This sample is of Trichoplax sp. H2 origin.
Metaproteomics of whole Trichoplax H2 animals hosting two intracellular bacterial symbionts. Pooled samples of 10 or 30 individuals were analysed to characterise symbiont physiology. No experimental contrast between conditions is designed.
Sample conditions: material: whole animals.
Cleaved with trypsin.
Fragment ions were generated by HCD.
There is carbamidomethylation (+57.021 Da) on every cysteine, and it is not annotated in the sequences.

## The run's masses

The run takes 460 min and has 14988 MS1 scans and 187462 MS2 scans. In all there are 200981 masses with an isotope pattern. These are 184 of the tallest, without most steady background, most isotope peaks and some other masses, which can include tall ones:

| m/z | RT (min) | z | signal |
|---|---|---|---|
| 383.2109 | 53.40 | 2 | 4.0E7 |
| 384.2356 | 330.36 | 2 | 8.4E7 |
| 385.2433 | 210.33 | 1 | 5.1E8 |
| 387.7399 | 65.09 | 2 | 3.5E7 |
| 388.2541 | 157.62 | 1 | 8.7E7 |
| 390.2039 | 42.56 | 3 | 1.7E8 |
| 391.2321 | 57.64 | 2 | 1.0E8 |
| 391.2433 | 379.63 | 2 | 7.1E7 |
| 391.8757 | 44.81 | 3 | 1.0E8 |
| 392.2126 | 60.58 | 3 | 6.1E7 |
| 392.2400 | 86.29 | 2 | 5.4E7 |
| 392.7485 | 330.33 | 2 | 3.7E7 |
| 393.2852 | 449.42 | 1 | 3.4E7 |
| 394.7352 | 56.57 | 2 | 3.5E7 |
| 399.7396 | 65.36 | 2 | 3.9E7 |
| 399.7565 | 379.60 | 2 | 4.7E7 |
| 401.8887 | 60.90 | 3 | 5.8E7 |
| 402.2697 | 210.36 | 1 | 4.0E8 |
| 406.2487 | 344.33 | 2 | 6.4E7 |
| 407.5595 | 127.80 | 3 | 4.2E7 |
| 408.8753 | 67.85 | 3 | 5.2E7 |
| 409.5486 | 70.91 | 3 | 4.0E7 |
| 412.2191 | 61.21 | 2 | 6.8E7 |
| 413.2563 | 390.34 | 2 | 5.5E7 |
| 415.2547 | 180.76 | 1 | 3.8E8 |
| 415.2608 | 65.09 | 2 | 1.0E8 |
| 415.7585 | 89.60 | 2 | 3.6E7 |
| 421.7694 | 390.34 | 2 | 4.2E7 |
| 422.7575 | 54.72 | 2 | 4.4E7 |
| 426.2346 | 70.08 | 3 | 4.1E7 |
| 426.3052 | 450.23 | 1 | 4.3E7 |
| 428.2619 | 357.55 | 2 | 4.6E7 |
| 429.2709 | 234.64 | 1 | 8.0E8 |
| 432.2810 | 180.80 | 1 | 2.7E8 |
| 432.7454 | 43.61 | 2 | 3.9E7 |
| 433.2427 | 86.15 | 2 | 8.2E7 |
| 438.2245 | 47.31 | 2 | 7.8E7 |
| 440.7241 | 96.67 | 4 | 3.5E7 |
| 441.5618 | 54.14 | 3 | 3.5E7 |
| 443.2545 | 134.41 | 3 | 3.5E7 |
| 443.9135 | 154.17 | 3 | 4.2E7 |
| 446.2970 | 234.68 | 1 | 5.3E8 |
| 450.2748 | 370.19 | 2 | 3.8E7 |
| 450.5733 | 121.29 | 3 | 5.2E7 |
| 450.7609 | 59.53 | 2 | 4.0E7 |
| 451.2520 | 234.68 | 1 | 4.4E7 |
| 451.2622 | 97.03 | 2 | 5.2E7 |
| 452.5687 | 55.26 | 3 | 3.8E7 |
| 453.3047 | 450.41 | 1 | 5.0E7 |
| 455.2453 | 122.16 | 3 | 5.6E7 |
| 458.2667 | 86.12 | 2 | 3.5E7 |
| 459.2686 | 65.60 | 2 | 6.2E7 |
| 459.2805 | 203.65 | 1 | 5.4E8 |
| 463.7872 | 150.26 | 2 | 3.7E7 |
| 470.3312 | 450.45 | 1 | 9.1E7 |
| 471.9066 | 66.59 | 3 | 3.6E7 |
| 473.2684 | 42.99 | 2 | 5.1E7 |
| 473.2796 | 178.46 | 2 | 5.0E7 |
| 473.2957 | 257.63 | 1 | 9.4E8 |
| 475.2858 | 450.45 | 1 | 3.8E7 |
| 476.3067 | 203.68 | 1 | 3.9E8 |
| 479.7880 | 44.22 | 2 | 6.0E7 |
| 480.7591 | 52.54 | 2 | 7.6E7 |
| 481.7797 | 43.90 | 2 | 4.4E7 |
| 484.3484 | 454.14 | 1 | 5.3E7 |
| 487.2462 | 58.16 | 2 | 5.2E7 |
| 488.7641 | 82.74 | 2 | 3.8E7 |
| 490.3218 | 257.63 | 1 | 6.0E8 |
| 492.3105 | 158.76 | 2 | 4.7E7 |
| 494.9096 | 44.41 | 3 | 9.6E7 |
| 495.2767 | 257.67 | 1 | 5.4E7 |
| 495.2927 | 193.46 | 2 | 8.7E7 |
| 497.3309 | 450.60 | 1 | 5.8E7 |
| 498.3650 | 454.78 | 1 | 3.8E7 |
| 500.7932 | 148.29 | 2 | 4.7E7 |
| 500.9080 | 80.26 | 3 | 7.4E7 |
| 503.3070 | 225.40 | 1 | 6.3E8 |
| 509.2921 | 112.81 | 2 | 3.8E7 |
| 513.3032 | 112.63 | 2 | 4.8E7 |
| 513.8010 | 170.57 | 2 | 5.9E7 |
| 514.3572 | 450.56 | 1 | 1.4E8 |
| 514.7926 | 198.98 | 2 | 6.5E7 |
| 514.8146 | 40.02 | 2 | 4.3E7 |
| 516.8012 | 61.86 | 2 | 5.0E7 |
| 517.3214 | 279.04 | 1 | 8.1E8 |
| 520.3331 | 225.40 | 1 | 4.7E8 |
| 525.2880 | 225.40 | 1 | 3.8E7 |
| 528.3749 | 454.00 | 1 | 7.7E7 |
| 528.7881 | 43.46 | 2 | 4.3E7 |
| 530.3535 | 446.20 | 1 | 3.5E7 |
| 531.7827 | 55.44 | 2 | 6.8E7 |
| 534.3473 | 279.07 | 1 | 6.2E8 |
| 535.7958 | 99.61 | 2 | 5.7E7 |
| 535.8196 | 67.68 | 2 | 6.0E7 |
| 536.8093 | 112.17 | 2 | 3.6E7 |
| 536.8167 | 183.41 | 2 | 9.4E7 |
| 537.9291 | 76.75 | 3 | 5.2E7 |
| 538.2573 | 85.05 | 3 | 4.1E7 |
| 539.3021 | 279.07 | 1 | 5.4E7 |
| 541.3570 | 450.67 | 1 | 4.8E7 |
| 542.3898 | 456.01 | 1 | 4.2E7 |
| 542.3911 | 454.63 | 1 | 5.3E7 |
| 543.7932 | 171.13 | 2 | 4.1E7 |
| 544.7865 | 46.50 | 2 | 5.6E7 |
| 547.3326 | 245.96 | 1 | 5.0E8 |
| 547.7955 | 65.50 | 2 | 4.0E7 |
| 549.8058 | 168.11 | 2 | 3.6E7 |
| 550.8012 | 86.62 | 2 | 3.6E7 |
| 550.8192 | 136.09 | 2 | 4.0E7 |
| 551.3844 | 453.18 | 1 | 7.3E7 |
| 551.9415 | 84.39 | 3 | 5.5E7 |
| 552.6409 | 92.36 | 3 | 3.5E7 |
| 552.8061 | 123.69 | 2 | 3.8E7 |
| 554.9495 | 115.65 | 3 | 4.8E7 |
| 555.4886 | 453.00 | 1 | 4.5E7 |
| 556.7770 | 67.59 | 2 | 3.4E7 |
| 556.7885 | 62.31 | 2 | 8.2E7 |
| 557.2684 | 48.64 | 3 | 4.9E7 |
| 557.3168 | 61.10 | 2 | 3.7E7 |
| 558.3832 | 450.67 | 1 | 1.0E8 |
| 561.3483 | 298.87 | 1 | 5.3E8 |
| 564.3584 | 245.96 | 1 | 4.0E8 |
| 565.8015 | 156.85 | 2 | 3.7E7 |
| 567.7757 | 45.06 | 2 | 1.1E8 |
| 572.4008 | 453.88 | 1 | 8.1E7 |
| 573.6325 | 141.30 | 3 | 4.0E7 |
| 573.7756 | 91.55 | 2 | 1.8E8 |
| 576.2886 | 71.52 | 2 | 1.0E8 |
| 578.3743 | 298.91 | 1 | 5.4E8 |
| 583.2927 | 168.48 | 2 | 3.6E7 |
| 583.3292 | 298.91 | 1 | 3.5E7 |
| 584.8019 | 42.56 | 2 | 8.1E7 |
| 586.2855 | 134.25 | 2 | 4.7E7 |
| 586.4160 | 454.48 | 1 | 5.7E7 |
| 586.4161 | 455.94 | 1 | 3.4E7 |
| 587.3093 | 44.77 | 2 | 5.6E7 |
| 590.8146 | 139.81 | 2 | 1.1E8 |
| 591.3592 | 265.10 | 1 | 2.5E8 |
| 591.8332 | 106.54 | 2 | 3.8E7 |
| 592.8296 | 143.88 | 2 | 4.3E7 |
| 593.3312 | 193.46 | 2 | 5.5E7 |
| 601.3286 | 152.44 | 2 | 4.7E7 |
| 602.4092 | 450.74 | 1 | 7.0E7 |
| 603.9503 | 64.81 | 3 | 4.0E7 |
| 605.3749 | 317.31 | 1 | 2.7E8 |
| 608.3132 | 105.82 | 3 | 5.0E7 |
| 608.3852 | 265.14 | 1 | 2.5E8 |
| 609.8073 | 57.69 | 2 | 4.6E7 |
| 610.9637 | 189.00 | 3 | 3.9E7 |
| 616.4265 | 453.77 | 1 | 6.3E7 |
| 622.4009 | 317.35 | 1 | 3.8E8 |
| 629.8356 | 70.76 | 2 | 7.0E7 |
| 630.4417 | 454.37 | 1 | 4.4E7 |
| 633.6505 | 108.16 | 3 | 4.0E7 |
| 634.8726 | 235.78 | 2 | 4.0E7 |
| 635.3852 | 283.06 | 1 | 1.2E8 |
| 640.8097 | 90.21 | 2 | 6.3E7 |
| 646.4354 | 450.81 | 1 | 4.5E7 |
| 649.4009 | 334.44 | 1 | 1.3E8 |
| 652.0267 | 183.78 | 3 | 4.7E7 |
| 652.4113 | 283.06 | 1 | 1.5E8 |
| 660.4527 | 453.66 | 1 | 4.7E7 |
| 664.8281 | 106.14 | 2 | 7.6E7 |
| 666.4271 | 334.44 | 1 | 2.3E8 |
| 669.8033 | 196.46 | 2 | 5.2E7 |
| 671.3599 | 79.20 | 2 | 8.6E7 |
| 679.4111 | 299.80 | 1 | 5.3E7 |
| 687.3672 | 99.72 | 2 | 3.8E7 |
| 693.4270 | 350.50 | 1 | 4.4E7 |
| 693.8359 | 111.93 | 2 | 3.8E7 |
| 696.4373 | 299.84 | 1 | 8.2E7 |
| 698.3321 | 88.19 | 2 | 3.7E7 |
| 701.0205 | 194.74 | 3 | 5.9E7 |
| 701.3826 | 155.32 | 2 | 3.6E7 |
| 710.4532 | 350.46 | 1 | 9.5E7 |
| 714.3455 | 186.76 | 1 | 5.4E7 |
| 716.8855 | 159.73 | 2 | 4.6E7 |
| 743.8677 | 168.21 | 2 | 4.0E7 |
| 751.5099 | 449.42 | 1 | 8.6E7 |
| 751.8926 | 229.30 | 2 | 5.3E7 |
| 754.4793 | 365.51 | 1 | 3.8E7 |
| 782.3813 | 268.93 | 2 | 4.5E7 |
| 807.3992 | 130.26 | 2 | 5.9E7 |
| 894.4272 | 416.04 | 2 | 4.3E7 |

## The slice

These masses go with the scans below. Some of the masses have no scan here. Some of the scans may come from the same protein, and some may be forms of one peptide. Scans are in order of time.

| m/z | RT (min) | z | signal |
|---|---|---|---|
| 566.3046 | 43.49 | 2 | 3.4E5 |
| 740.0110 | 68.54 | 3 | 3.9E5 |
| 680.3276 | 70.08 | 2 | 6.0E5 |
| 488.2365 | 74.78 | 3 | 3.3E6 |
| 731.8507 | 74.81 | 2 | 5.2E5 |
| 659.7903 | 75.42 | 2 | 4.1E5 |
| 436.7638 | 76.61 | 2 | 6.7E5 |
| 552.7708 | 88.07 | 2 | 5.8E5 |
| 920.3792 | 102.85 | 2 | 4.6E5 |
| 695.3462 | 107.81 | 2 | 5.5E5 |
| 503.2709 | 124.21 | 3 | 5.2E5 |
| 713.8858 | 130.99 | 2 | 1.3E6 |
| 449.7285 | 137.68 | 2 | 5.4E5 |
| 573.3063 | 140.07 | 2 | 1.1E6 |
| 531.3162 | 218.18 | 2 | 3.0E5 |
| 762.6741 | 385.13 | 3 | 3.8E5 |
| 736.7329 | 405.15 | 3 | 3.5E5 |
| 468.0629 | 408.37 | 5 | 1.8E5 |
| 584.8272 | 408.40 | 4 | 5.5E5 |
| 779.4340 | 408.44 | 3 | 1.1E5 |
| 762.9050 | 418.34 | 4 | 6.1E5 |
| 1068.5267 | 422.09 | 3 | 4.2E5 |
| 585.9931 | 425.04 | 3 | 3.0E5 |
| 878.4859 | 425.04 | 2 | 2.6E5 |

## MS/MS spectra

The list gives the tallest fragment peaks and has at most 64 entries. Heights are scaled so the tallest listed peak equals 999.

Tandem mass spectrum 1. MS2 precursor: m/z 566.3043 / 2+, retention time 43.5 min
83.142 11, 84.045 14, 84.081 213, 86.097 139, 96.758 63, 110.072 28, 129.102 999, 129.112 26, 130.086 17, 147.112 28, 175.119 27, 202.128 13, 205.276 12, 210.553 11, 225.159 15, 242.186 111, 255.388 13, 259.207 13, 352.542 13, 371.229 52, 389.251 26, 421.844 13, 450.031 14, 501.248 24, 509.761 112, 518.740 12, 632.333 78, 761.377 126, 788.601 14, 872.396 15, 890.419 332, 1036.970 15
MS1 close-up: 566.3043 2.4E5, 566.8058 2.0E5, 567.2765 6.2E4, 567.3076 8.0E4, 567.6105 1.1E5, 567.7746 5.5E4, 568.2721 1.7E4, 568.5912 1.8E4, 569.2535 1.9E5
Fragment annotation:
- 84.045: Imm-E-H2O
- 84.081: Imm-K-NH3
- 86.097: Imm-L/I
- 129.112: Imm-R
- 175.119: y1
- 225.159: b2-NH3
- 242.186: b2
- 371.229: b3
- 389.251: y3
- 501.248: y8-NH3²⁺
- 509.761: y8²⁺
- 632.333: y5
- 761.377: y6
- 890.419: y7
Candidate: LKEENETLR (0.99)

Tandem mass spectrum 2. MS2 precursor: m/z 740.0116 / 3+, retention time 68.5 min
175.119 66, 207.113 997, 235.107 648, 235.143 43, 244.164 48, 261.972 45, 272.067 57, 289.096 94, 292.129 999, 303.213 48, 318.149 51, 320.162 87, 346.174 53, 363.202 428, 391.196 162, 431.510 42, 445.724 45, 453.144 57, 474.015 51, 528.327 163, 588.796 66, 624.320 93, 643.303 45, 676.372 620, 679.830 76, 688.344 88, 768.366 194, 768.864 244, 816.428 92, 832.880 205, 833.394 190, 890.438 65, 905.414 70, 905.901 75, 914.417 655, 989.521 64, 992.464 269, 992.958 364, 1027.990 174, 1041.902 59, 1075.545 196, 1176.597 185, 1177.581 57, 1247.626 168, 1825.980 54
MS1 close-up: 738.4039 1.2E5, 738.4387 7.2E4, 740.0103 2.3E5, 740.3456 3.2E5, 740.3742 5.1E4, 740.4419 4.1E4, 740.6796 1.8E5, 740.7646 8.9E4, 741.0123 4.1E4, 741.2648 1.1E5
Fragment annotation:
- 207.113: a2
- 235.107: b2
- 289.096: int(CQ)
- 292.129: b3
- 303.213: y2
- 320.162: int(GVY)
- 363.202: a4
- 391.196: b4
- 453.144: int(YEC)
- 528.327: y4
- 588.796: y11²⁺
- 624.320: y12²⁺
- 679.830: y13-NH3²⁺
- 688.344: y13²⁺
- 768.366: y14²⁺
- 768.864: y14²⁺ M+1
- 816.428: y7
- 832.880: y15²⁺
- 905.414: y16-H2O²⁺
- 905.901: y16-NH3²⁺
- 914.417: y16²⁺
- 992.464: y18²⁺
- 992.958: y18²⁺ M+1
- 1027.990: y19²⁺
- 1075.545: y10
- 1176.597: y11
- 1247.626: y12
Candidate: YAGVYECQATSTASNSPQRK (0.99)

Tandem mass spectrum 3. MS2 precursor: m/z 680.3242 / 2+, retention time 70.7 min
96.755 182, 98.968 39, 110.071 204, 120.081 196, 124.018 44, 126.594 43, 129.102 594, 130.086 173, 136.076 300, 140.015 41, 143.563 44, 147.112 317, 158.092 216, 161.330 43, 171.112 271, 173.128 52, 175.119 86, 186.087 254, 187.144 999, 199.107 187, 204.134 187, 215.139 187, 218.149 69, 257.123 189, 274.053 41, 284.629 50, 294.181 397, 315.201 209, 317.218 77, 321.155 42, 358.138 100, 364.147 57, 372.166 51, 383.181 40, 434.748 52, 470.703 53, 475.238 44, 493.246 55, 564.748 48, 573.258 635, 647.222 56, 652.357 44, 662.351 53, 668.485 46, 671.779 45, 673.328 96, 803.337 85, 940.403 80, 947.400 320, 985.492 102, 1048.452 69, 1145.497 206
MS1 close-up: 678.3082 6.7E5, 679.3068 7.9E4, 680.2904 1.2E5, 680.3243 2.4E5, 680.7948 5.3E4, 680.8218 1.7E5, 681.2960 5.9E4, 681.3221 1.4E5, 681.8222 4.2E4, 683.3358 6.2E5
Fragment annotation:
- 129.102: y1-H2O
- 130.086: y1-NH3
- 147.112: y1
- 171.112: int(PT-CO)
- 187.144: a2
- 199.107: int(PT)
- 215.139: b2
- 218.149: y2
- 294.181: b3-H2O
- 315.201: y3
- 475.238: y4
- 564.748: y10-NH3²⁺
- 573.258: y10²⁺
- 673.328: y6
- 947.400: y8
- 1048.452: y9
- 1145.497: y10
Candidate: TLPTNCPTCPAK (0.99)

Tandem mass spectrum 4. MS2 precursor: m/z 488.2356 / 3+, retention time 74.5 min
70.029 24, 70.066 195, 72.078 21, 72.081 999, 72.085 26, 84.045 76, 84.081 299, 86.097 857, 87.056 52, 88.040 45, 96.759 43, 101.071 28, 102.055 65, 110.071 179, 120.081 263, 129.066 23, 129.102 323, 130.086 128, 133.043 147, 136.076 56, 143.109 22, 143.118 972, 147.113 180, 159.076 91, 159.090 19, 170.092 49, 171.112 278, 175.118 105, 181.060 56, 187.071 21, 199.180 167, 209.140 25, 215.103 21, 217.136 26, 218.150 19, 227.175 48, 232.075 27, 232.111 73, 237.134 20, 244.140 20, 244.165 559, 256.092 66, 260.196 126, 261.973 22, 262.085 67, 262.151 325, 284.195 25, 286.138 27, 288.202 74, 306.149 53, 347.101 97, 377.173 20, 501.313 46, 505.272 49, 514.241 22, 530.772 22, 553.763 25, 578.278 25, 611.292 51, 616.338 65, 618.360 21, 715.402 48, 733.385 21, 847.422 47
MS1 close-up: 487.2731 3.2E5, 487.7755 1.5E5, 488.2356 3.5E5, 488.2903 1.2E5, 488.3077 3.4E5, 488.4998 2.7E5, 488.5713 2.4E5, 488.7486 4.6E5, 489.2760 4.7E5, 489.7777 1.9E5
Fragment annotation:
- 72.081: Imm-V
- 84.081: Imm-K-NH3
- 86.097: Imm-L/I
- 87.056: Imm-N
- 88.040: Imm-D
- 133.043: Imm-C(cam)
- 143.118: a2
- 159.076: int(DA-CO)
- 171.112: b2
- 175.118: y1
- 187.071: int(DA)
- 215.103: int(VD)
- 232.075: int(AC)
- 244.140: y2-H2O
- 262.151: y2
- 286.138: b3
- 347.101: int(DAC)
- 377.173: y3
- 505.272: y4
- 553.763: y9²⁺
- 618.360: y5
- 733.385: y6
- 847.422: y7
Candidate: AVDACVNDLKDSR (0.99)

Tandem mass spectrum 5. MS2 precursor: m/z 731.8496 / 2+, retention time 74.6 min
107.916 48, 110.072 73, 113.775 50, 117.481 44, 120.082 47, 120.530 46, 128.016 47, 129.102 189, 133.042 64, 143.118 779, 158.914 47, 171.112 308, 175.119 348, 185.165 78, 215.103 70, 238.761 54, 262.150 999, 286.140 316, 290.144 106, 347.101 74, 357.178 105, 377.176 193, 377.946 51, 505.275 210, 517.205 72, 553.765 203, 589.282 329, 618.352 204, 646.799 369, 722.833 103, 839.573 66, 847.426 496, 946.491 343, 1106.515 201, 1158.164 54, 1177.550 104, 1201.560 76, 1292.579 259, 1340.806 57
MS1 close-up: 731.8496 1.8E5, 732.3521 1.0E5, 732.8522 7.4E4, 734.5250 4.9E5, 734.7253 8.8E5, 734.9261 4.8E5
The same neutral mass as scan 4, in a different charge state and at about the same time. Shared peaks include scan 4's b3, y1, y2, y3, y4, y5, y7 and y9²⁺.
Fragment annotation:
- 133.042: Imm-C(cam)
- 143.118: a2
- 171.112: b2
- 175.119: y1
- 215.103: int(VD)
- 262.150: y2
- 286.140: b3
- 347.101: int(DAC)
- 357.178: b4
- 377.176: y3
- 505.275: y4
- 517.205: b5
- 553.765: y9²⁺
- 589.282: y10²⁺
- 618.352: y5
- 646.799: y11²⁺
- 722.833: precursor-H2O²⁺
- 847.426: y7
- 946.491: y8
- 1106.515: y9
- 1177.550: y10
- 1201.560: b11
- 1292.579: y11
Candidate: AVDACVNDLKDSR (0.99)

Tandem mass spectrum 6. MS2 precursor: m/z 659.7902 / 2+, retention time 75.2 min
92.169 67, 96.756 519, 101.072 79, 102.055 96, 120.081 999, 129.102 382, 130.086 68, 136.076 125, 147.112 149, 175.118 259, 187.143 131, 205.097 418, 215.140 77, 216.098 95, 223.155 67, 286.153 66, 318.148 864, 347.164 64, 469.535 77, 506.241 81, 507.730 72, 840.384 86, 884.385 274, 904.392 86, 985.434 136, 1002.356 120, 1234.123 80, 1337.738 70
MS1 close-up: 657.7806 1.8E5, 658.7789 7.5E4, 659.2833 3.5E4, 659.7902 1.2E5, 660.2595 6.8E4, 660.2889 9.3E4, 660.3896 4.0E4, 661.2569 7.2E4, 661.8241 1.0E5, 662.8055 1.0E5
Fragment annotation:
- 101.072: Imm-Q
- 102.055: Imm-E
- 120.081: Imm-F
- 129.102: y1-H2O
- 130.086: y1-NH3
- 136.076: Imm-Y
- 147.112: y1
- 205.097: b2
- 216.098: int(SQ)
- 506.241: y4
- 884.385: y7
- 985.434: y8
Candidate: FGETSQYNNMK (0.95)

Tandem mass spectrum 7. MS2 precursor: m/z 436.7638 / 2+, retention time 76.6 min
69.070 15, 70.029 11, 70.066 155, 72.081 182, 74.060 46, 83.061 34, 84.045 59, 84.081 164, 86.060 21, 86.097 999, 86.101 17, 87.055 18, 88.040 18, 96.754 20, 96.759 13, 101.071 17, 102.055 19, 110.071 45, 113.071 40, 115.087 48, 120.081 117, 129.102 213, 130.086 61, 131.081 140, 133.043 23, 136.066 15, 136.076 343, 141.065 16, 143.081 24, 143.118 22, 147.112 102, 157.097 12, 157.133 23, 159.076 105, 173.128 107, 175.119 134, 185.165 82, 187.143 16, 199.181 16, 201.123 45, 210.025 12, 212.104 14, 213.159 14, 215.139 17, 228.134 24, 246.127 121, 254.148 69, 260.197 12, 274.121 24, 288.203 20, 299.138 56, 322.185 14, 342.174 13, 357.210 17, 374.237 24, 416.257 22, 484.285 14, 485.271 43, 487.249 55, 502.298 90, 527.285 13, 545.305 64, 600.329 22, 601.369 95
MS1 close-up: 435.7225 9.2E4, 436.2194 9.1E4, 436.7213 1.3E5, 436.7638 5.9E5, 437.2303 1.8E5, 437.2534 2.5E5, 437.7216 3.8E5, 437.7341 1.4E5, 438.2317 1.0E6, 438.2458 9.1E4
Fragment annotation:
- 72.081: Imm-V
- 84.045: Imm-Q-NH3
- 84.081: Imm-K-NH3
- 86.097: Imm-L/I
- 87.055: Imm-N
- 101.071: Imm-Q
- 129.102: y1-H2O
- 130.086: y1-NH3
- 131.081: a2
- 141.065: b2-H2O
- 147.112: y1
- 159.076: b2
- 173.128: int(SL-CO)
- 185.165: int(LV-CO)
- 201.123: int(SL)
- 213.159: int(LV)
- 228.134: int(VQ)
- 254.148: b3-H2O
- 260.197: y2
- 342.174: int(VQN)
- 357.210: y3-NH3
- 374.237: y3
- 484.285: y4-H2O
- 485.271: y4-NH3
- 502.298: y4
- 601.369: y5
Candidate: ASLVQNIK (0.99)

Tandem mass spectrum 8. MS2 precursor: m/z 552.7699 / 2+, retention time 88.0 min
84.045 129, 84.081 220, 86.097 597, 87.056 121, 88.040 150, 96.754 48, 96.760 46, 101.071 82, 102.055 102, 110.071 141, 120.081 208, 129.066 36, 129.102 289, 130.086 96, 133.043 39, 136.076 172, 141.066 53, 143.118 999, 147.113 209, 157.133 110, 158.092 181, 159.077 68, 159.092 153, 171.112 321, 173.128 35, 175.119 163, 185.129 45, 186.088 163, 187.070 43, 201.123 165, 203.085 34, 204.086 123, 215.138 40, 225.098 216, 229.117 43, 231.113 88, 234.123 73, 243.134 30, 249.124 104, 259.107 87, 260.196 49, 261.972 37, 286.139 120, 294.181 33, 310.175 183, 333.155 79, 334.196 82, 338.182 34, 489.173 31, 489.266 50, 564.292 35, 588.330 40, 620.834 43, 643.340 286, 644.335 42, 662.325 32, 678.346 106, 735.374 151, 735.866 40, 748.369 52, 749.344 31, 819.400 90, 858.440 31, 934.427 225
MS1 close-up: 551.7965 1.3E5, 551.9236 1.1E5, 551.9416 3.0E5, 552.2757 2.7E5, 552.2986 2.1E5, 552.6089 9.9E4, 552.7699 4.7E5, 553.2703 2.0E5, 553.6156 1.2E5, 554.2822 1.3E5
Compared with scan 5, the neutral mass is about 358.16 Da lighter. Recurring here: scan 5's b2 and b3. Shifted by that mass: scan 5's y4 to 147.113 (y1 here), y5 to 260.196 (y2 here), y7 to 489.266 (y4 here), y8 to 588.330 (y5 here), y9 to 748.369 (y6 here).
Fragment annotation:
- 84.081: Imm-K-NH3
- 86.097: Imm-L/I
- 87.056: Imm-N
- 88.040: Imm-D
- 129.102: y1-H2O
- 130.086: y1-NH3
- 133.043: Imm-C(cam)
- 143.118: a2
- 147.113: y1
- 171.112: b2
- 260.196: y2
- 286.139: b3
- 489.173: int(CVND)
- 489.266: y4
- 588.330: y5
- 748.369: y6
- 819.400: y7
- 934.427: y8
Candidate: AVDACVNDLK (0.99)

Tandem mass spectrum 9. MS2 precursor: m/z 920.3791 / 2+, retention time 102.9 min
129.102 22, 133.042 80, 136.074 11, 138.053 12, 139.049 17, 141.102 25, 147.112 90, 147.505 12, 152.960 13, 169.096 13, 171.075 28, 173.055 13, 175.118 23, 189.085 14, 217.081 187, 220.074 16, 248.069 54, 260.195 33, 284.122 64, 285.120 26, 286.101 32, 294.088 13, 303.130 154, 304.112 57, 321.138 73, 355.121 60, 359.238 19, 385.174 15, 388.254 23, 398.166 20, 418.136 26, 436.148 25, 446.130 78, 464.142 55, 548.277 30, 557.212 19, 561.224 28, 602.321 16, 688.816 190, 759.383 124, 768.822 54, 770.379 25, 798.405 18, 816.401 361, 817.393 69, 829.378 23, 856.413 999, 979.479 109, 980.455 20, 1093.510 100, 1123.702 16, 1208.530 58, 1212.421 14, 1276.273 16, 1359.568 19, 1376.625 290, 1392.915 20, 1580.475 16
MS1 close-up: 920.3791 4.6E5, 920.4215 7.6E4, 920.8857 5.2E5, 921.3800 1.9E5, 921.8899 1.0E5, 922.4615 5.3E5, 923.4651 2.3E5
Fragment annotation:
- 129.102: y1-H2O
- 133.042: Imm-C(cam)
- 136.074: Imm-Y
- 141.102: int(PA-CO)
- 147.112: y1
- 169.096: int(PA)
- 189.085: a2
- 217.081: b2
- 220.074: int(SC-CO)
- 248.069: int(SC)
- 260.195: y2
- 284.122: int(PAD)
- 286.101: b3-H2O
- 304.112: b3
- 388.254: y3
- 398.166: int(PADN)
- 436.148: a4
- 446.130: b4-H2O
- 464.142: b4
- 548.277: y4
- 688.816: y12²⁺
- 759.383: y6
- 768.822: y13²⁺
- 816.401: y7
- 979.479: y8
- 1093.510: y9
- 1208.530: y10
- 1376.625: y12
Candidate: TDSCPADNYGPNCQLK (0.90)

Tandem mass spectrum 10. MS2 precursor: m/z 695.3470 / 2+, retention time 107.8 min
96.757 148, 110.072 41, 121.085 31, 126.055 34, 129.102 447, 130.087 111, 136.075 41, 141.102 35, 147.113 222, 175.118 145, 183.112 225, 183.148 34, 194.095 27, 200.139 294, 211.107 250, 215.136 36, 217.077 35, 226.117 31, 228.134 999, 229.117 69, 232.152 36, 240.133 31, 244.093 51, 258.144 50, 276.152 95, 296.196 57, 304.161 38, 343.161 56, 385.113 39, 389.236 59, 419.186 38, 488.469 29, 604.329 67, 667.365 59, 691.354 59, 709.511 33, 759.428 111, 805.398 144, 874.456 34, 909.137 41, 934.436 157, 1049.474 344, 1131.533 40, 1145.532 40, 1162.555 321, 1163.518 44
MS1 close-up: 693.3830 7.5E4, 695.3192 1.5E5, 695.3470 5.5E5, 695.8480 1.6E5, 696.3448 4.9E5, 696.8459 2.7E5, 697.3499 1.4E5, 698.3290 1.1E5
Fragment annotation:
- 129.102: y1-H2O
- 130.087: y1-NH3
- 147.113: y1
- 200.139: a2
- 211.107: b2-NH3
- 228.134: b2
- 229.117: int(LD)
- 244.093: int(EN)
- 258.144: y2-H2O
- 276.152: y2
- 343.161: int(NLD)
- 389.236: y3
- 604.329: y5
- 691.354: y6
- 805.398: y7
- 934.436: y8
- 1049.474: y9
- 1145.532: y10-NH3
- 1162.555: y10
Candidate: INLDENSSQLEK (0.99)

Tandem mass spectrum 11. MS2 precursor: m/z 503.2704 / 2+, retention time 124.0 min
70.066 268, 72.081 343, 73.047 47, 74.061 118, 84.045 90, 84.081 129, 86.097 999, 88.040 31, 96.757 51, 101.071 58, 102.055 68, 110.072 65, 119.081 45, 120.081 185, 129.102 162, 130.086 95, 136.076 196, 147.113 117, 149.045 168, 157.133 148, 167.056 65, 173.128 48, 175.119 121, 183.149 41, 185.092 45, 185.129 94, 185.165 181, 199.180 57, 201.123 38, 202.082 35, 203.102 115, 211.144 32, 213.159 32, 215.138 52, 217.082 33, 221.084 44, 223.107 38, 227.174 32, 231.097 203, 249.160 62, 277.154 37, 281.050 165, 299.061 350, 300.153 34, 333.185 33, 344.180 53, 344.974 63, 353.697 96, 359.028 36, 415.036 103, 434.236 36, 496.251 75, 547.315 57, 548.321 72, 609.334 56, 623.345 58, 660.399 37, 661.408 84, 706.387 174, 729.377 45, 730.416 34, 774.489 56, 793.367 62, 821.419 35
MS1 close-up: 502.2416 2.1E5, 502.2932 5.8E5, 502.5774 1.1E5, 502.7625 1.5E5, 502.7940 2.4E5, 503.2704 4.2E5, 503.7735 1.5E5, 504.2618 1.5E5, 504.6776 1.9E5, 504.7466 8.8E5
Fragment annotation:
- 70.066: Imm-P
- 74.061: Imm-T
- 86.097: Imm-L/I
- 88.040: Imm-D
- 136.076: Imm-Y
- 157.133: a2
- 175.119: y1
- 185.129: b2
- 300.153: b3
- 333.185: y3
- 353.697: y6²⁺
- 496.251: y4
- 609.334: y5
- 706.387: y6
- 821.419: y7
Candidate: LADPLYTGR (0.80)
Probable second peptide in the scan: TEIIISATR, 2+, precursor 502.29. Ions: b2 231.097, b3 344.180, y4 434.236, y5 547.315, y6 660.399

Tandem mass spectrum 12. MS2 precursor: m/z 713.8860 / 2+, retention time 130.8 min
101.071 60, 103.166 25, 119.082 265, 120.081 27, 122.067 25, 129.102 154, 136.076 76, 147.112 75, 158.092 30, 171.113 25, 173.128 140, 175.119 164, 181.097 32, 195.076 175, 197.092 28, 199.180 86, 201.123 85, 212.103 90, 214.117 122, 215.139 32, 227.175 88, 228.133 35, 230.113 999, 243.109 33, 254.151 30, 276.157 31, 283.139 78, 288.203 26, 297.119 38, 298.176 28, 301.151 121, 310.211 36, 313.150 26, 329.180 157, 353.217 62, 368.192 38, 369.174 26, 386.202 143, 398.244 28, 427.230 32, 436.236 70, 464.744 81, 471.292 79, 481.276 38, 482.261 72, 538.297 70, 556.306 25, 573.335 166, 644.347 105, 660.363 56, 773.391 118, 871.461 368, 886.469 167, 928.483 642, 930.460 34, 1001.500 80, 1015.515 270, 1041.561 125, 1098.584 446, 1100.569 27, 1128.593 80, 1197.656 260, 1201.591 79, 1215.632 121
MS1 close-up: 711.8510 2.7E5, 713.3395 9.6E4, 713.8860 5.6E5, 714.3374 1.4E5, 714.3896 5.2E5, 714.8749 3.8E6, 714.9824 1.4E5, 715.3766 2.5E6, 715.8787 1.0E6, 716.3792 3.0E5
Fragment annotation:
- 101.071: Imm-Q
- 158.092: y1-NH3
- 171.113: int(GL)
- 173.128: int(SI-CO)
- 175.119: y1
- 201.123: int(SI)
- 212.103: b2-H2O
- 215.139: int(IT)
- 228.133: int(QV)
- 230.113: b2
- 298.176: int(PSI)
- 329.180: b3
- 368.192: b4-H2O
- 369.174: b4-NH3
- 386.202: b4
- 427.230: y8-H2O²⁺
- 436.236: y8²⁺
- 464.744: y9²⁺
- 481.276: b5-H2O
- 482.261: b5-NH3
- 538.297: b6-H2O
- 556.306: b6
- 573.335: y5
- 660.363: y6
- 871.461: y8
- 928.483: y9
- 1041.561: y10
- 1098.584: y11
- 1197.656: y12
Candidate: TQVGLGPNSPSITR (0.99)

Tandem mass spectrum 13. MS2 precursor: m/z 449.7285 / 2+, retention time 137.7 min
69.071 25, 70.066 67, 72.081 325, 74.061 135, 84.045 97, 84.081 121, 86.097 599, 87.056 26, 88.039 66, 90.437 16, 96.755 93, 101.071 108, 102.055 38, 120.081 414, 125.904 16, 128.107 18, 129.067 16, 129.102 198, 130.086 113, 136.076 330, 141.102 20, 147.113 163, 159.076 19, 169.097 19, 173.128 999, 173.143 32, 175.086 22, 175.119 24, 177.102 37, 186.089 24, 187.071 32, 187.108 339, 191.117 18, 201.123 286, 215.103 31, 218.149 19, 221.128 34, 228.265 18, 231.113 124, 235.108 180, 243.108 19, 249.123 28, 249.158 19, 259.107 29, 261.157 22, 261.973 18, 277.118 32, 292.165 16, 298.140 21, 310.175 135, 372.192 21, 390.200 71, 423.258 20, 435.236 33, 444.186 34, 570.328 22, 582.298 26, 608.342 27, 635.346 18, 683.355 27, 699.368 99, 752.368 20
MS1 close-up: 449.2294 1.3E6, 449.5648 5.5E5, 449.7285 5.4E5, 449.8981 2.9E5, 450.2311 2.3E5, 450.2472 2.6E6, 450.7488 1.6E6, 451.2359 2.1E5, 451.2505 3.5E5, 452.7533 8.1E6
Fragment annotation:
- 72.081: Imm-V
- 84.045: Imm-E-H2O
- 84.081: Imm-K-NH3
- 102.055: Imm-E
- 129.102: y1-H2O
- 130.086: y1-NH3
- 136.076: Imm-Y
- 147.113: y1
- 169.097: b2-H2O
- 187.108: b2
- 292.165: y2-H2O
- 310.175: y2
Candidate: SVSEVSYK (0.30)

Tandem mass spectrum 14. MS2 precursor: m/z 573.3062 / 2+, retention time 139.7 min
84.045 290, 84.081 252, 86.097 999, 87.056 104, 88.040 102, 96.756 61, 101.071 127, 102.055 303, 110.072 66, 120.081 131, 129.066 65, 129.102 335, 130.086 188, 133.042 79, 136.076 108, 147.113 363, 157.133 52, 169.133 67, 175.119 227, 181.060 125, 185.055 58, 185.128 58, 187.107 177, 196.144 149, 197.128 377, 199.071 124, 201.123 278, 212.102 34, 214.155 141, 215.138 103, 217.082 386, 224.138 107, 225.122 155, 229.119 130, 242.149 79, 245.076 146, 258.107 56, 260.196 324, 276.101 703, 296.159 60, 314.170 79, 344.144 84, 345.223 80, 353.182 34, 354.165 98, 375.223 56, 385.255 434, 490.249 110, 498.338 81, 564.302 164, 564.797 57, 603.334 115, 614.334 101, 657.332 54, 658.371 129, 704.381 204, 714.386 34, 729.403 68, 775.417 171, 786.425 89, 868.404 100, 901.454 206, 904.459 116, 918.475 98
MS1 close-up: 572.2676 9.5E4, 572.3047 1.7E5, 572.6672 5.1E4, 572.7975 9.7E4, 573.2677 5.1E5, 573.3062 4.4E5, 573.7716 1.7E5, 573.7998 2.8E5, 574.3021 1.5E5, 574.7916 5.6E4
Fragment annotation:
- 84.045: Imm-E-H2O
- 84.081: Imm-K-NH3
- 86.097: Imm-L/I
- 88.040: Imm-D
- 101.071: a1
- 102.055: Imm-E
- 129.102: y1-H2O
- 130.086: y1-NH3
- 147.113: y1
- 214.155: a2
- 224.138: b2-H2O
- 225.122: b2-NH3
- 242.149: b2
- 260.196: y2
- 296.159: int(LEA-H2O)
- 314.170: int(LEA)
- 344.144: int(IDD)
- 353.182: b3-H2O
- 354.165: b3-NH3
- 375.223: y3
- 490.249: y4
- 564.302: precursor-H2O²⁺
- 564.797: precursor-NH3²⁺
- 603.334: y5
- 704.381: y6
- 775.417: y7
- 868.404: b8-H2O
- 904.459: y8
Candidate: QLEATIDDIK (0.99)

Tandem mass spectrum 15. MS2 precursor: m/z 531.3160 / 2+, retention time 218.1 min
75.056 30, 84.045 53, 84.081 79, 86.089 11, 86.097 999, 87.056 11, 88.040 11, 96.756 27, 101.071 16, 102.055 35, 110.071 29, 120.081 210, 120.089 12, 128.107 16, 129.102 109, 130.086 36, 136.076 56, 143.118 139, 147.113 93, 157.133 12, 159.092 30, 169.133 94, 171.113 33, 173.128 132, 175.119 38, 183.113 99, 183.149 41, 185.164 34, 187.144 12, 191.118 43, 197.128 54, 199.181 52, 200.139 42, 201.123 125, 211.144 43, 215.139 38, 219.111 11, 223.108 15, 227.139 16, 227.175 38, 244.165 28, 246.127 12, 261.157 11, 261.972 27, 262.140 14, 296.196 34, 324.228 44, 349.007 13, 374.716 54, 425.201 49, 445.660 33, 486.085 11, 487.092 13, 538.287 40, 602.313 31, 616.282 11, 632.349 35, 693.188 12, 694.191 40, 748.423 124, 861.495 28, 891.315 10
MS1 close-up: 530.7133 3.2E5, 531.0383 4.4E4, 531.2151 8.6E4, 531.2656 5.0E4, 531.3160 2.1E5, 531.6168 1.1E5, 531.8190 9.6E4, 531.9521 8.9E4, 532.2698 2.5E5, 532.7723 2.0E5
Fragment annotation:
- 84.081: Imm-K-NH3
- 86.097: Imm-L/I
- 88.040: Imm-D
- 129.102: y1-H2O
- 130.086: y1-NH3
- 136.076: Imm-Y
- 147.113: y1
- 173.128: a2
- 183.113: b2-H2O
- 183.149: int(IP-CO)
- 187.144: int(TI-CO)
- 197.128: int(TI-H2O)
- 199.181: int(IL-CO)
- 201.123: b2
- 211.144: int(IP)
- 215.139: int(TI)
- 227.175: int(IL)
- 262.140: y2
- 296.196: b3-H2O
- 324.228: int(IPI)
- 374.716: y6²⁺
- 425.201: y3
- 538.287: y4
- 748.423: y6
Candidate: VTIPILYDK (0.99)

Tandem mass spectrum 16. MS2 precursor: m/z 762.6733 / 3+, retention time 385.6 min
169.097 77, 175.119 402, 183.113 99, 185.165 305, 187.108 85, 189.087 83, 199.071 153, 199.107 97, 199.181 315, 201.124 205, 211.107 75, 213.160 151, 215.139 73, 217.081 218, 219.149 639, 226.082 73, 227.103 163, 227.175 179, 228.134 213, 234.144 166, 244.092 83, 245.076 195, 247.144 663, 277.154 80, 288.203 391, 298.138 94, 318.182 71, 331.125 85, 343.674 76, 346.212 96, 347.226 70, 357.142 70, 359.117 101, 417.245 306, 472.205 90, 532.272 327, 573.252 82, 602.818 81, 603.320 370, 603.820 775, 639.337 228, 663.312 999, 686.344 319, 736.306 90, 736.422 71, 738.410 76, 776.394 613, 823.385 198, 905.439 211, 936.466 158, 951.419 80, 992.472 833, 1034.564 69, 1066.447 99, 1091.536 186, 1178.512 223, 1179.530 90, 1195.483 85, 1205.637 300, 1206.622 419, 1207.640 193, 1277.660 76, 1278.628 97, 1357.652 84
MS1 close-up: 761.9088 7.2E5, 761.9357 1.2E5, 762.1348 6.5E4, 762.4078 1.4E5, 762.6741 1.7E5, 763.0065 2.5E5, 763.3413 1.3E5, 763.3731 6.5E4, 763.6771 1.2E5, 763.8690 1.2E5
Fragment annotation:
- 175.119: y1
- 211.107: b2-NH3
- 228.134: b2
- 288.203: y2
- 331.125: int(TND)
- 359.117: int(NED)
- 417.245: y3
- 472.205: b4
- 532.272: y4
- 573.252: b5
- 663.312: y5
- 736.306: b6
- 776.394: y6
- 905.439: y7
- 992.472: y8
- 1091.536: y9
- 1195.483: b10
Candidate: LNEDTYTNDEVSEIMDELR (0.99)

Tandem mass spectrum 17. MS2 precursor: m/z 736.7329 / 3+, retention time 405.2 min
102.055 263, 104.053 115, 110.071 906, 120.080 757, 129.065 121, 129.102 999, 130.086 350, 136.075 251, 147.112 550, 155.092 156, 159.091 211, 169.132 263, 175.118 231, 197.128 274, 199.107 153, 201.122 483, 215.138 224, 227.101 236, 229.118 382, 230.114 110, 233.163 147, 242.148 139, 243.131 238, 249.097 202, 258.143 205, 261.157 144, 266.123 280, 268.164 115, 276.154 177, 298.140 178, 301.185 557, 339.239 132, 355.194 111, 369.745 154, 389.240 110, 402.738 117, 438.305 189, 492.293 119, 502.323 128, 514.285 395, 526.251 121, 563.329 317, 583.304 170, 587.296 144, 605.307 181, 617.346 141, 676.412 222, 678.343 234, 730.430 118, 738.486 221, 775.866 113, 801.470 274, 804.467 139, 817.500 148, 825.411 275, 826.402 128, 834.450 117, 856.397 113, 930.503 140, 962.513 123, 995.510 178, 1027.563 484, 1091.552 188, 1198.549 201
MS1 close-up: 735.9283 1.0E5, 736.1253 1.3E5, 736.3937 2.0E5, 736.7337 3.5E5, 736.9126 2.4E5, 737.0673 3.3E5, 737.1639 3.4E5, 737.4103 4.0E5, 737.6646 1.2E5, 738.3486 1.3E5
Fragment annotation:
- 102.055: Imm-E
- 110.071: Imm-H
- 129.102: y1-H2O
- 130.086: y1-NH3
- 147.112: y1
- 249.097: b2-NH3
- 258.143: y2-H2O
- 266.123: b2
- 276.154: y2
- 389.240: y3
- 402.738: b7²⁺
- 492.293: b4
- 563.329: b5
- 587.296: y5-H2O
- 605.307: y5
- 676.412: b6
- 804.467: b7
- 834.450: y7
- 962.513: y8
- 1027.563: y18-NH3²⁺
- 1091.552: y9
Candidate: HQLLALQAELEQTKSELEK (0.99)
Probable second peptide in the scan: KDFSTVFLGANPEAIDLLEK, 3+, precursor 736.39. Ions: y4 502.323, y5 617.346, b6 678.343, y6 730.430, y7 801.470, b7 825.411, y8 930.503, b9 995.510

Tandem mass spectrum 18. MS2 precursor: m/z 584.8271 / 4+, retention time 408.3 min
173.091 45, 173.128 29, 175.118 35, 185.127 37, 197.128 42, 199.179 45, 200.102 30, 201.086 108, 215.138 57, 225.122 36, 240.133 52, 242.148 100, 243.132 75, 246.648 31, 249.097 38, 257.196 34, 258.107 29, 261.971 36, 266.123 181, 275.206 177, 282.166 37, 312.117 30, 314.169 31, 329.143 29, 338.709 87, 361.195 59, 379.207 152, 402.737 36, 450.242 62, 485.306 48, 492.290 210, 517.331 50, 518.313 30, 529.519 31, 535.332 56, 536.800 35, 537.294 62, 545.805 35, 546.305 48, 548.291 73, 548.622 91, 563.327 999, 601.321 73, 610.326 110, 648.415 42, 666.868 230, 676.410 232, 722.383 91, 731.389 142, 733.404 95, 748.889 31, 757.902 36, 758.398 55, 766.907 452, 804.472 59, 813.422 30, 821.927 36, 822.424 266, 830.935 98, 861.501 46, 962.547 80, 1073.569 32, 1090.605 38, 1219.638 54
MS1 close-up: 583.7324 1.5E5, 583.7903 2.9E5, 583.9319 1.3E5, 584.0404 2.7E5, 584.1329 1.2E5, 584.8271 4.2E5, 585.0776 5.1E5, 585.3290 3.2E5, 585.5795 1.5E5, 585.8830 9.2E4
Compared with scan 17, this peptide measures about 128.10 Da heavier. The peaks in common include scan 17's b2, b4, b5, b6, b7 and b7²⁺. Shifted by that mass: scan 17's y1 to 275.206 (y2 here), y3 to 517.331 (y4 here), y5 to 733.404 (y6 here), y7 to 962.547 (y8 here), y8 to 1090.605 (y9 here).
Fragment annotation:
- 173.091: int(AE-CO)
- 185.127: int(LA)
- 200.102: int(QA)
- 201.086: int(AE)
- 215.138: int(EL-CO)
- 225.122: int(EL-H2O)
- 242.148: int(QL)
- 243.132: int(EL)
- 246.648: b4²⁺
- 249.097: b2-NH3
- 257.196: y2-H2O
- 258.107: int(EQ)
- 266.123: b2
- 275.206: y2
- 282.166: b5²⁺
- 314.169: int(AEL)
- 329.143: int(QAE)
- 338.709: b6²⁺
- 361.195: b3-H2O
- 379.207: b3
- 402.737: b7²⁺
- 492.290: b4
- 517.331: y4
- 535.332: a5
- 536.800: y9-H2O²⁺
- 537.294: y9-NH3²⁺
- 545.805: y9²⁺
- 546.305: b5-NH3
- 563.327: b5
- 601.321: y10-H2O²⁺
- 610.326: y10²⁺
- 648.415: a6
- 666.868: y11²⁺
- 676.410: b6
- 722.383: y12-H2O²⁺
- 731.389: y12²⁺
- 733.404: y6
- 757.902: y13-H2O²⁺
- 758.398: y13-NH3²⁺
- 766.907: y13²⁺
- 804.472: b7
- 821.927: y14-H2O²⁺
- 822.424: y14-NH3²⁺
- 830.935: y14²⁺
- 861.501: y7
- 962.547: y8
- 1073.569: y9-NH3
- 1090.605: y9
- 1219.638: y10
Candidate: HQLLALQAELEQTKSELEKK (0.99)

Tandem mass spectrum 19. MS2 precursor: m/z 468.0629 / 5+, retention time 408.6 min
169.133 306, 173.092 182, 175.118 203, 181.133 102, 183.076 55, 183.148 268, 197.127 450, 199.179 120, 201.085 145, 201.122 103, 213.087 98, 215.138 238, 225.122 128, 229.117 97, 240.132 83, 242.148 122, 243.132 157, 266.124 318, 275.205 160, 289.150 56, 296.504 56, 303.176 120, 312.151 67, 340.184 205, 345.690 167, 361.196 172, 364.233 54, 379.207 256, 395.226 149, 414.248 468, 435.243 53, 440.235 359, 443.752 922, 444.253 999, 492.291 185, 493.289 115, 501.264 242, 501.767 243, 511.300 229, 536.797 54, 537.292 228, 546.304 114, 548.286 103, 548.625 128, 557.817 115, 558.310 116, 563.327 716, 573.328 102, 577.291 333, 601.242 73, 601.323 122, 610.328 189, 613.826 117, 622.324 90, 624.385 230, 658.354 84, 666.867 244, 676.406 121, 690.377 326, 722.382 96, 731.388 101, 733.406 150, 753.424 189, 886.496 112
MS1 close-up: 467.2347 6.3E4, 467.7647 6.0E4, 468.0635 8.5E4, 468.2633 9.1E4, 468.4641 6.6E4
The same neutral mass as scan 18, at another charge and at about the same time. Shared peaks include that scan's b4, b5, b6, y2, y6, y10²⁺, y11²⁺ and y12²⁺.
Fragment annotation:
- 266.124: b2
- 275.205: y2
- 361.196: b3-H2O
- 379.207: b3
- 492.291: b4
- 536.797: y9-H2O²⁺
- 537.292: y9-NH3²⁺
- 546.304: b5-NH3
- 563.327: b5
- 601.323: y10-H2O²⁺
- 610.328: y10²⁺
- 658.354: y11-NH3²⁺
- 666.867: y11²⁺
- 676.406: b6
- 722.382: y12-H2O²⁺
- 731.388: y12²⁺
- 733.406: y6
Candidate: HQLLALQAELEQTKSELEKK (0.99)
Probable second peptide in the scan: KWVPLEIDPVLHHQR, 4+, precursor 467.51. Ions: y1 175.118, y2 303.176, b3 414.248, y3 440.235, b4 511.300, y4 577.291, b5 624.385, y5 690.377, b6 753.424, y7 886.496

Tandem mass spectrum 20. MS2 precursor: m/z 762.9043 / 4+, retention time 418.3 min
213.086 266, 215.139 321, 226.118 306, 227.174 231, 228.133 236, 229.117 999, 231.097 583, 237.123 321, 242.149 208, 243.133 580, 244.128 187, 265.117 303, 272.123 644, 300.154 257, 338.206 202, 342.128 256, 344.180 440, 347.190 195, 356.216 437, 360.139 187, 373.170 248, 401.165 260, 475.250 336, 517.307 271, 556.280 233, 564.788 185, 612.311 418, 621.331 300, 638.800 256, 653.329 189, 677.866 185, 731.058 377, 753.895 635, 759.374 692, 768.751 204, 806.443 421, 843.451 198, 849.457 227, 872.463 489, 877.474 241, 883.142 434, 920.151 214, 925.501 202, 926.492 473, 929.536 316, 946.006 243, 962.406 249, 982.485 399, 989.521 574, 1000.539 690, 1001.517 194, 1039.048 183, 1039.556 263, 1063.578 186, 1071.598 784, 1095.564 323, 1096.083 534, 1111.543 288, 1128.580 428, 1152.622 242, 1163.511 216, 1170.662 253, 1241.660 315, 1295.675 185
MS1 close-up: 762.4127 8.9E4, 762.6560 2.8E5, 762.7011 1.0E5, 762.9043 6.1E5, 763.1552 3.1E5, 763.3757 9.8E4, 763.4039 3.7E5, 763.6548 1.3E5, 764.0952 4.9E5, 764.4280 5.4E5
Fragment annotation:
- 213.086: int(ET-H2O)
- 215.139: int(EL-CO)
- 227.174: int(LL)
- 228.133: int(LN)
- 229.117: int(VE)
- 231.097: int(ET)
- 242.149: int(LQ)
- 243.133: int(EL)
- 244.128: a3
- 272.123: b3
- 338.206: int(ELL-H2O)
- 342.128: int(ETE-H2O)
- 344.180: int(TEL)
- 347.190: y3
- 356.216: int(ELL)
- 360.139: int(ETE)
- 373.170: a4
- 401.165: b4
- 475.250: y4
- 556.280: y9-NH3²⁺
- 564.788: y9²⁺
- 612.311: y5
- 621.331: y10²⁺
- 638.800: b12-H2O²⁺
- 677.866: y11²⁺
- 731.058: y19³⁺
- 759.374: y6
- 768.751: y20³⁺
- 806.443: y21³⁺
- 849.457: y22³⁺
- 872.463: y7
- 877.474: y15²⁺
- 883.142: y23³⁺
- 946.006: y16²⁺
- 989.521: y17²⁺
- 1039.048: y18²⁺
- 1039.556: y18²⁺ M+1
- 1096.083: y19²⁺
- 1111.543: y9-NH3
- 1128.580: y9
- 1152.622: y20²⁺
- 1241.660: y10
Candidate: GDVETELLNVSHTNALLLQQLFHQAEK isolated at M+1 (0.99)

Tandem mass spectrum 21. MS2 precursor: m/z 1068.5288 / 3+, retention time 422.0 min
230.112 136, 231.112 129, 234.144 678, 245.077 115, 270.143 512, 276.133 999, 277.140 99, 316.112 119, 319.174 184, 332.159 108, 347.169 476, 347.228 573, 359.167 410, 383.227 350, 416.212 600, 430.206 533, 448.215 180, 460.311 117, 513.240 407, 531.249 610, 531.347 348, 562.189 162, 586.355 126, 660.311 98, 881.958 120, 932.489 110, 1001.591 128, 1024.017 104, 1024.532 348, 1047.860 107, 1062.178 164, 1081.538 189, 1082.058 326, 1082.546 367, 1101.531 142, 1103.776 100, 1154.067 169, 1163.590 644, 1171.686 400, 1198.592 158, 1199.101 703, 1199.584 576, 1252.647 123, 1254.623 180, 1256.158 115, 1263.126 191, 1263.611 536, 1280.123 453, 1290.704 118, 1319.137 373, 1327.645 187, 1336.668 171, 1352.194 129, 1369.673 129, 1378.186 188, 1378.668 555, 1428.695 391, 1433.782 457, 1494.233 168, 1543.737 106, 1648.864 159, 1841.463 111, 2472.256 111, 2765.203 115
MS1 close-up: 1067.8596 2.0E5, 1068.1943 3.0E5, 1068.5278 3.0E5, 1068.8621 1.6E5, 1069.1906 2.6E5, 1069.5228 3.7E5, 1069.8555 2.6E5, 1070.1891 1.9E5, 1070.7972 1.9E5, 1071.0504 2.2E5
Fragment annotation:
- 234.144: y2
- 276.133: b3
- 319.174: a4
- 347.169: b4
- 347.228: y3
- 430.206: b5-H2O
- 448.215: b5
- 460.311: y4
- 531.249: b6-H2O
- 531.347: y5
- 586.355: y11²⁺
- 881.958: y16²⁺
- 1001.591: y9
- 1024.017: y19²⁺
- 1062.178: precursor-NH3³⁺
- 1081.538: y20²⁺
- 1154.067: y21-H2O²⁺
- 1171.686: y11
- 1198.592: y22²⁺
- 1199.101: y22²⁺ M+1
- 1263.126: y23²⁺
- 1433.782: y13
Candidate: AGFATTQEAYDNAVDDVFDGLNKVEAILSK isolated at M+2 (0.75); or AGFATTQEAYDN(+0.98)AVDDVFDGLNKVEAILSK isolated at M+1 (0.10); or AGFATTQ(+0.98)EAYDNAVDDVFDGLNKVEAILSK isolated at M+1 (0.05)
Either deamidation, or the instrument picked a heavier isotope.

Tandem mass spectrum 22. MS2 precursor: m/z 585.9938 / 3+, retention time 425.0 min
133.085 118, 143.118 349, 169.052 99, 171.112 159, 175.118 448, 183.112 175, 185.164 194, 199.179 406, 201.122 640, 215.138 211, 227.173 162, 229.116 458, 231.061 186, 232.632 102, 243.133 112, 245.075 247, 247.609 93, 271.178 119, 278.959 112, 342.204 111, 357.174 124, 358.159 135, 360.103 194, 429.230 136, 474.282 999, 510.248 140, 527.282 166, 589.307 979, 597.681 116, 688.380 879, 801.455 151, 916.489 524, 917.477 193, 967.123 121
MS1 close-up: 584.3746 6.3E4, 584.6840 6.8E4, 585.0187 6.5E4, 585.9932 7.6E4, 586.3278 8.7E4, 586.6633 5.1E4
Fragment annotation:
- 143.118: a2
- 171.112: b2
- 175.118: y1
- 183.112: int(TV-H2O)
- 199.179: int(II-CO)
- 201.122: int(TV)
- 215.138: int(IT)
- 227.173: int(II)
- 229.116: int(DI)
- 243.133: int(LE)
- 271.178: y2-NH3
- 357.174: int(LEN)
- 429.230: int(ITVD)
- 474.282: y3
- 510.248: b5-NH3
- 527.282: b5
- 589.307: y4
- 688.380: y5
- 801.455: y6
- 916.489: y7
Candidate: GLENIITVDIVDWLR (0.99)

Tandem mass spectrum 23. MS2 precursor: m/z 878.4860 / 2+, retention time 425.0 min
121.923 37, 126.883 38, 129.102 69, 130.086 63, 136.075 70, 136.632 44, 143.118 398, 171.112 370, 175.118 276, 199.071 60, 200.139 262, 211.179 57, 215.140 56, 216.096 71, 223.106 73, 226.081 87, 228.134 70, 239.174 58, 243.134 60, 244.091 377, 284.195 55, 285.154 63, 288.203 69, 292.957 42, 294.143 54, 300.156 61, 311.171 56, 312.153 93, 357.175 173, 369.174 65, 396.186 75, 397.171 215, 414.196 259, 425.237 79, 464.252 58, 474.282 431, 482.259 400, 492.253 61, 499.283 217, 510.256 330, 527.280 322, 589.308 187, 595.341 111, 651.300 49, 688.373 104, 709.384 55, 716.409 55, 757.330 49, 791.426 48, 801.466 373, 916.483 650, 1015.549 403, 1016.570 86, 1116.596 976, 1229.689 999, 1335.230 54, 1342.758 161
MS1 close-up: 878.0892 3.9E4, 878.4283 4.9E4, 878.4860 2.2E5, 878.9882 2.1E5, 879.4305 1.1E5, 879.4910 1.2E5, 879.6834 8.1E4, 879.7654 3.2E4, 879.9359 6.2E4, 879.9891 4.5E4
Same neutral mass as scan 22, at another charge and at about the same time. Shared peaks include scan 22's b2, b5, y1, y3, y4, y5, y6 and y7.
Fragment annotation:
- 143.118: a2
- 171.112: b2
- 175.118: y1
- 200.139: int(NI-CO)
- 215.140: int(IT)
- 216.096: int(EN-CO)
- 226.081: int(EN-H2O)
- 228.134: int(NI)
- 243.134: int(LE)
- 244.091: int(EN)
- 288.203: y2
- 300.156: b3
- 357.175: int(LEN)
- 396.186: b4-H2O
- 397.171: b4-NH3
- 414.196: b4
- 474.282: y3
- 499.283: y8-H2O²⁺
- 510.256: b5-NH3
- 527.280: b5
- 589.308: y4
- 688.373: y5
- 801.466: y6
- 916.483: y7
- 1015.549: y8
- 1116.596: y9
- 1229.689: y10
- 1342.758: y11
Candidate: GLENIITVDIVDWLR (0.99)

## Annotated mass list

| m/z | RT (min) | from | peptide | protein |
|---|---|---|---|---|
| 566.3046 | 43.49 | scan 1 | LKEENETLR | Leucine zipper transcription factor-like protein 1 (B3RPI2) |
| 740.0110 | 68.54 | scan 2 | YAGVYECQATSTASNSPQRK | protein-tyrosine-phosphatase (B3S1N2) |
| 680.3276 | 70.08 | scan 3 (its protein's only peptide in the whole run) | TLPTNCPTCPAK | Receptor L-domain domain-containing protein (B3RT17) (rests on one peptide) |
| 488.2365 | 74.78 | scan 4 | AVDACVNDLKDSR | Leucine zipper transcription factor-like protein 1 (B3RPI2) |
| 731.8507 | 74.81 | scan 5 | AVDACVNDLKDSR | Leucine zipper transcription factor-like protein 1 (B3RPI2) |
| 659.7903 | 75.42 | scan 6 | FGETSQYNNMK | Leucine zipper transcription factor-like protein 1 (B3RPI2) |
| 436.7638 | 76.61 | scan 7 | ASLVQNIK | protein-tyrosine-phosphatase (B3S1N2) |
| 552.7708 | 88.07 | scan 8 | AVDACVNDLK | Leucine zipper transcription factor-like protein 1 (B3RPI2) |
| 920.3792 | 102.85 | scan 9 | TDSCPADNYGPNCQLK | protein-tyrosine-phosphatase (B3S1N2) |
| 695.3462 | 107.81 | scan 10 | INLDENSSQLEK | Leucine zipper transcription factor-like protein 1 (B3RPI2) |
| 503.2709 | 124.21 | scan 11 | LADPLYTGR (uncertain) | GST C-terminal domain-containing protein (B3RX24), if the peptide is right |
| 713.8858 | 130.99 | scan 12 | TQVGLGPNSPSITR | Fibronectin type-III domain-containing protein (B3S1F7) |
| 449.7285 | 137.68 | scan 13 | SVSEVSYK (only a guess) | Fibronectin type-III domain-containing protein (B3S1F7), if the peptide is right |
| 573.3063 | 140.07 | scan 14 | QLEATIDDIK | Leucine zipper transcription factor-like protein 1 (B3RPI2) |
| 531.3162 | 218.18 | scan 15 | VTIPILYDK | GST C-terminal domain-containing protein (B3RX24) |
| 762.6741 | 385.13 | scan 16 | LNEDTYTNDEVSEIMDELR | Leucine zipper transcription factor-like protein 1 (B3RPI2) |
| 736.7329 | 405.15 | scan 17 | HQLLALQAELEQTKSELEK | Leucine zipper transcription factor-like protein 1 (B3RPI2) |
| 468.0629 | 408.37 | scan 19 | HQLLALQAELEQTKSELEKK | Leucine zipper transcription factor-like protein 1 (B3RPI2) |
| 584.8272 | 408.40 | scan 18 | HQLLALQAELEQTKSELEKK | Leucine zipper transcription factor-like protein 1 (B3RPI2) |
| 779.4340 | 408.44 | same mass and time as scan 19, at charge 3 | HQLLALQAELEQTKSELEKK | Leucine zipper transcription factor-like protein 1 (B3RPI2) |
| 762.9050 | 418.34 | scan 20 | GDVETELLNVSHTNALLLQQLFHQAEK isolated at M+1 | Leucine zipper transcription factor-like protein 1 (B3RPI2) |
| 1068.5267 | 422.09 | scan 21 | AGFATTQEAYDNAVDDVFDGLNKVEAILSK isolated at M+2 (uncertain) | GST C-terminal domain-containing protein (B3RX24) |
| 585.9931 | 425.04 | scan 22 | GLENIITVDIVDWLR | GST C-terminal domain-containing protein (B3RX24) |
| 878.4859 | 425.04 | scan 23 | GLENIITVDIVDWLR | GST C-terminal domain-containing protein (B3RX24) |

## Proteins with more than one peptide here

- Scans 1, 4, 5, 6, 8, 10, 14, 16, 17, 18, 19 and 20: 10 peptides of Leucine zipper transcription factor-like protein 1 (TRIADDRAFT_53552, B3RPI2, Trichoplax adhaerens). These scans cover residues 32-63, 68-94, 162-170, 200-209, 230-241 and 255-285 of its 309 residues.
- Scans 2, 7 and 9: 3 peptides of protein-tyrosine-phosphatase (TRIADDRAFT_57823, B3S1N2, Trichoplax adhaerens). These scans cover residues 65-84, 257-272 and 383-390 of its 955 residues.
- Scans 15, 21, 22 and 23: 3 peptides of GST C-terminal domain-containing protein (TRIADDRAFT_25188, B3RX24, Trichoplax adhaerens). These scans cover residues 62-76, 116-124 and 186-215 of its 316 residues. Scan 11 may belong here too.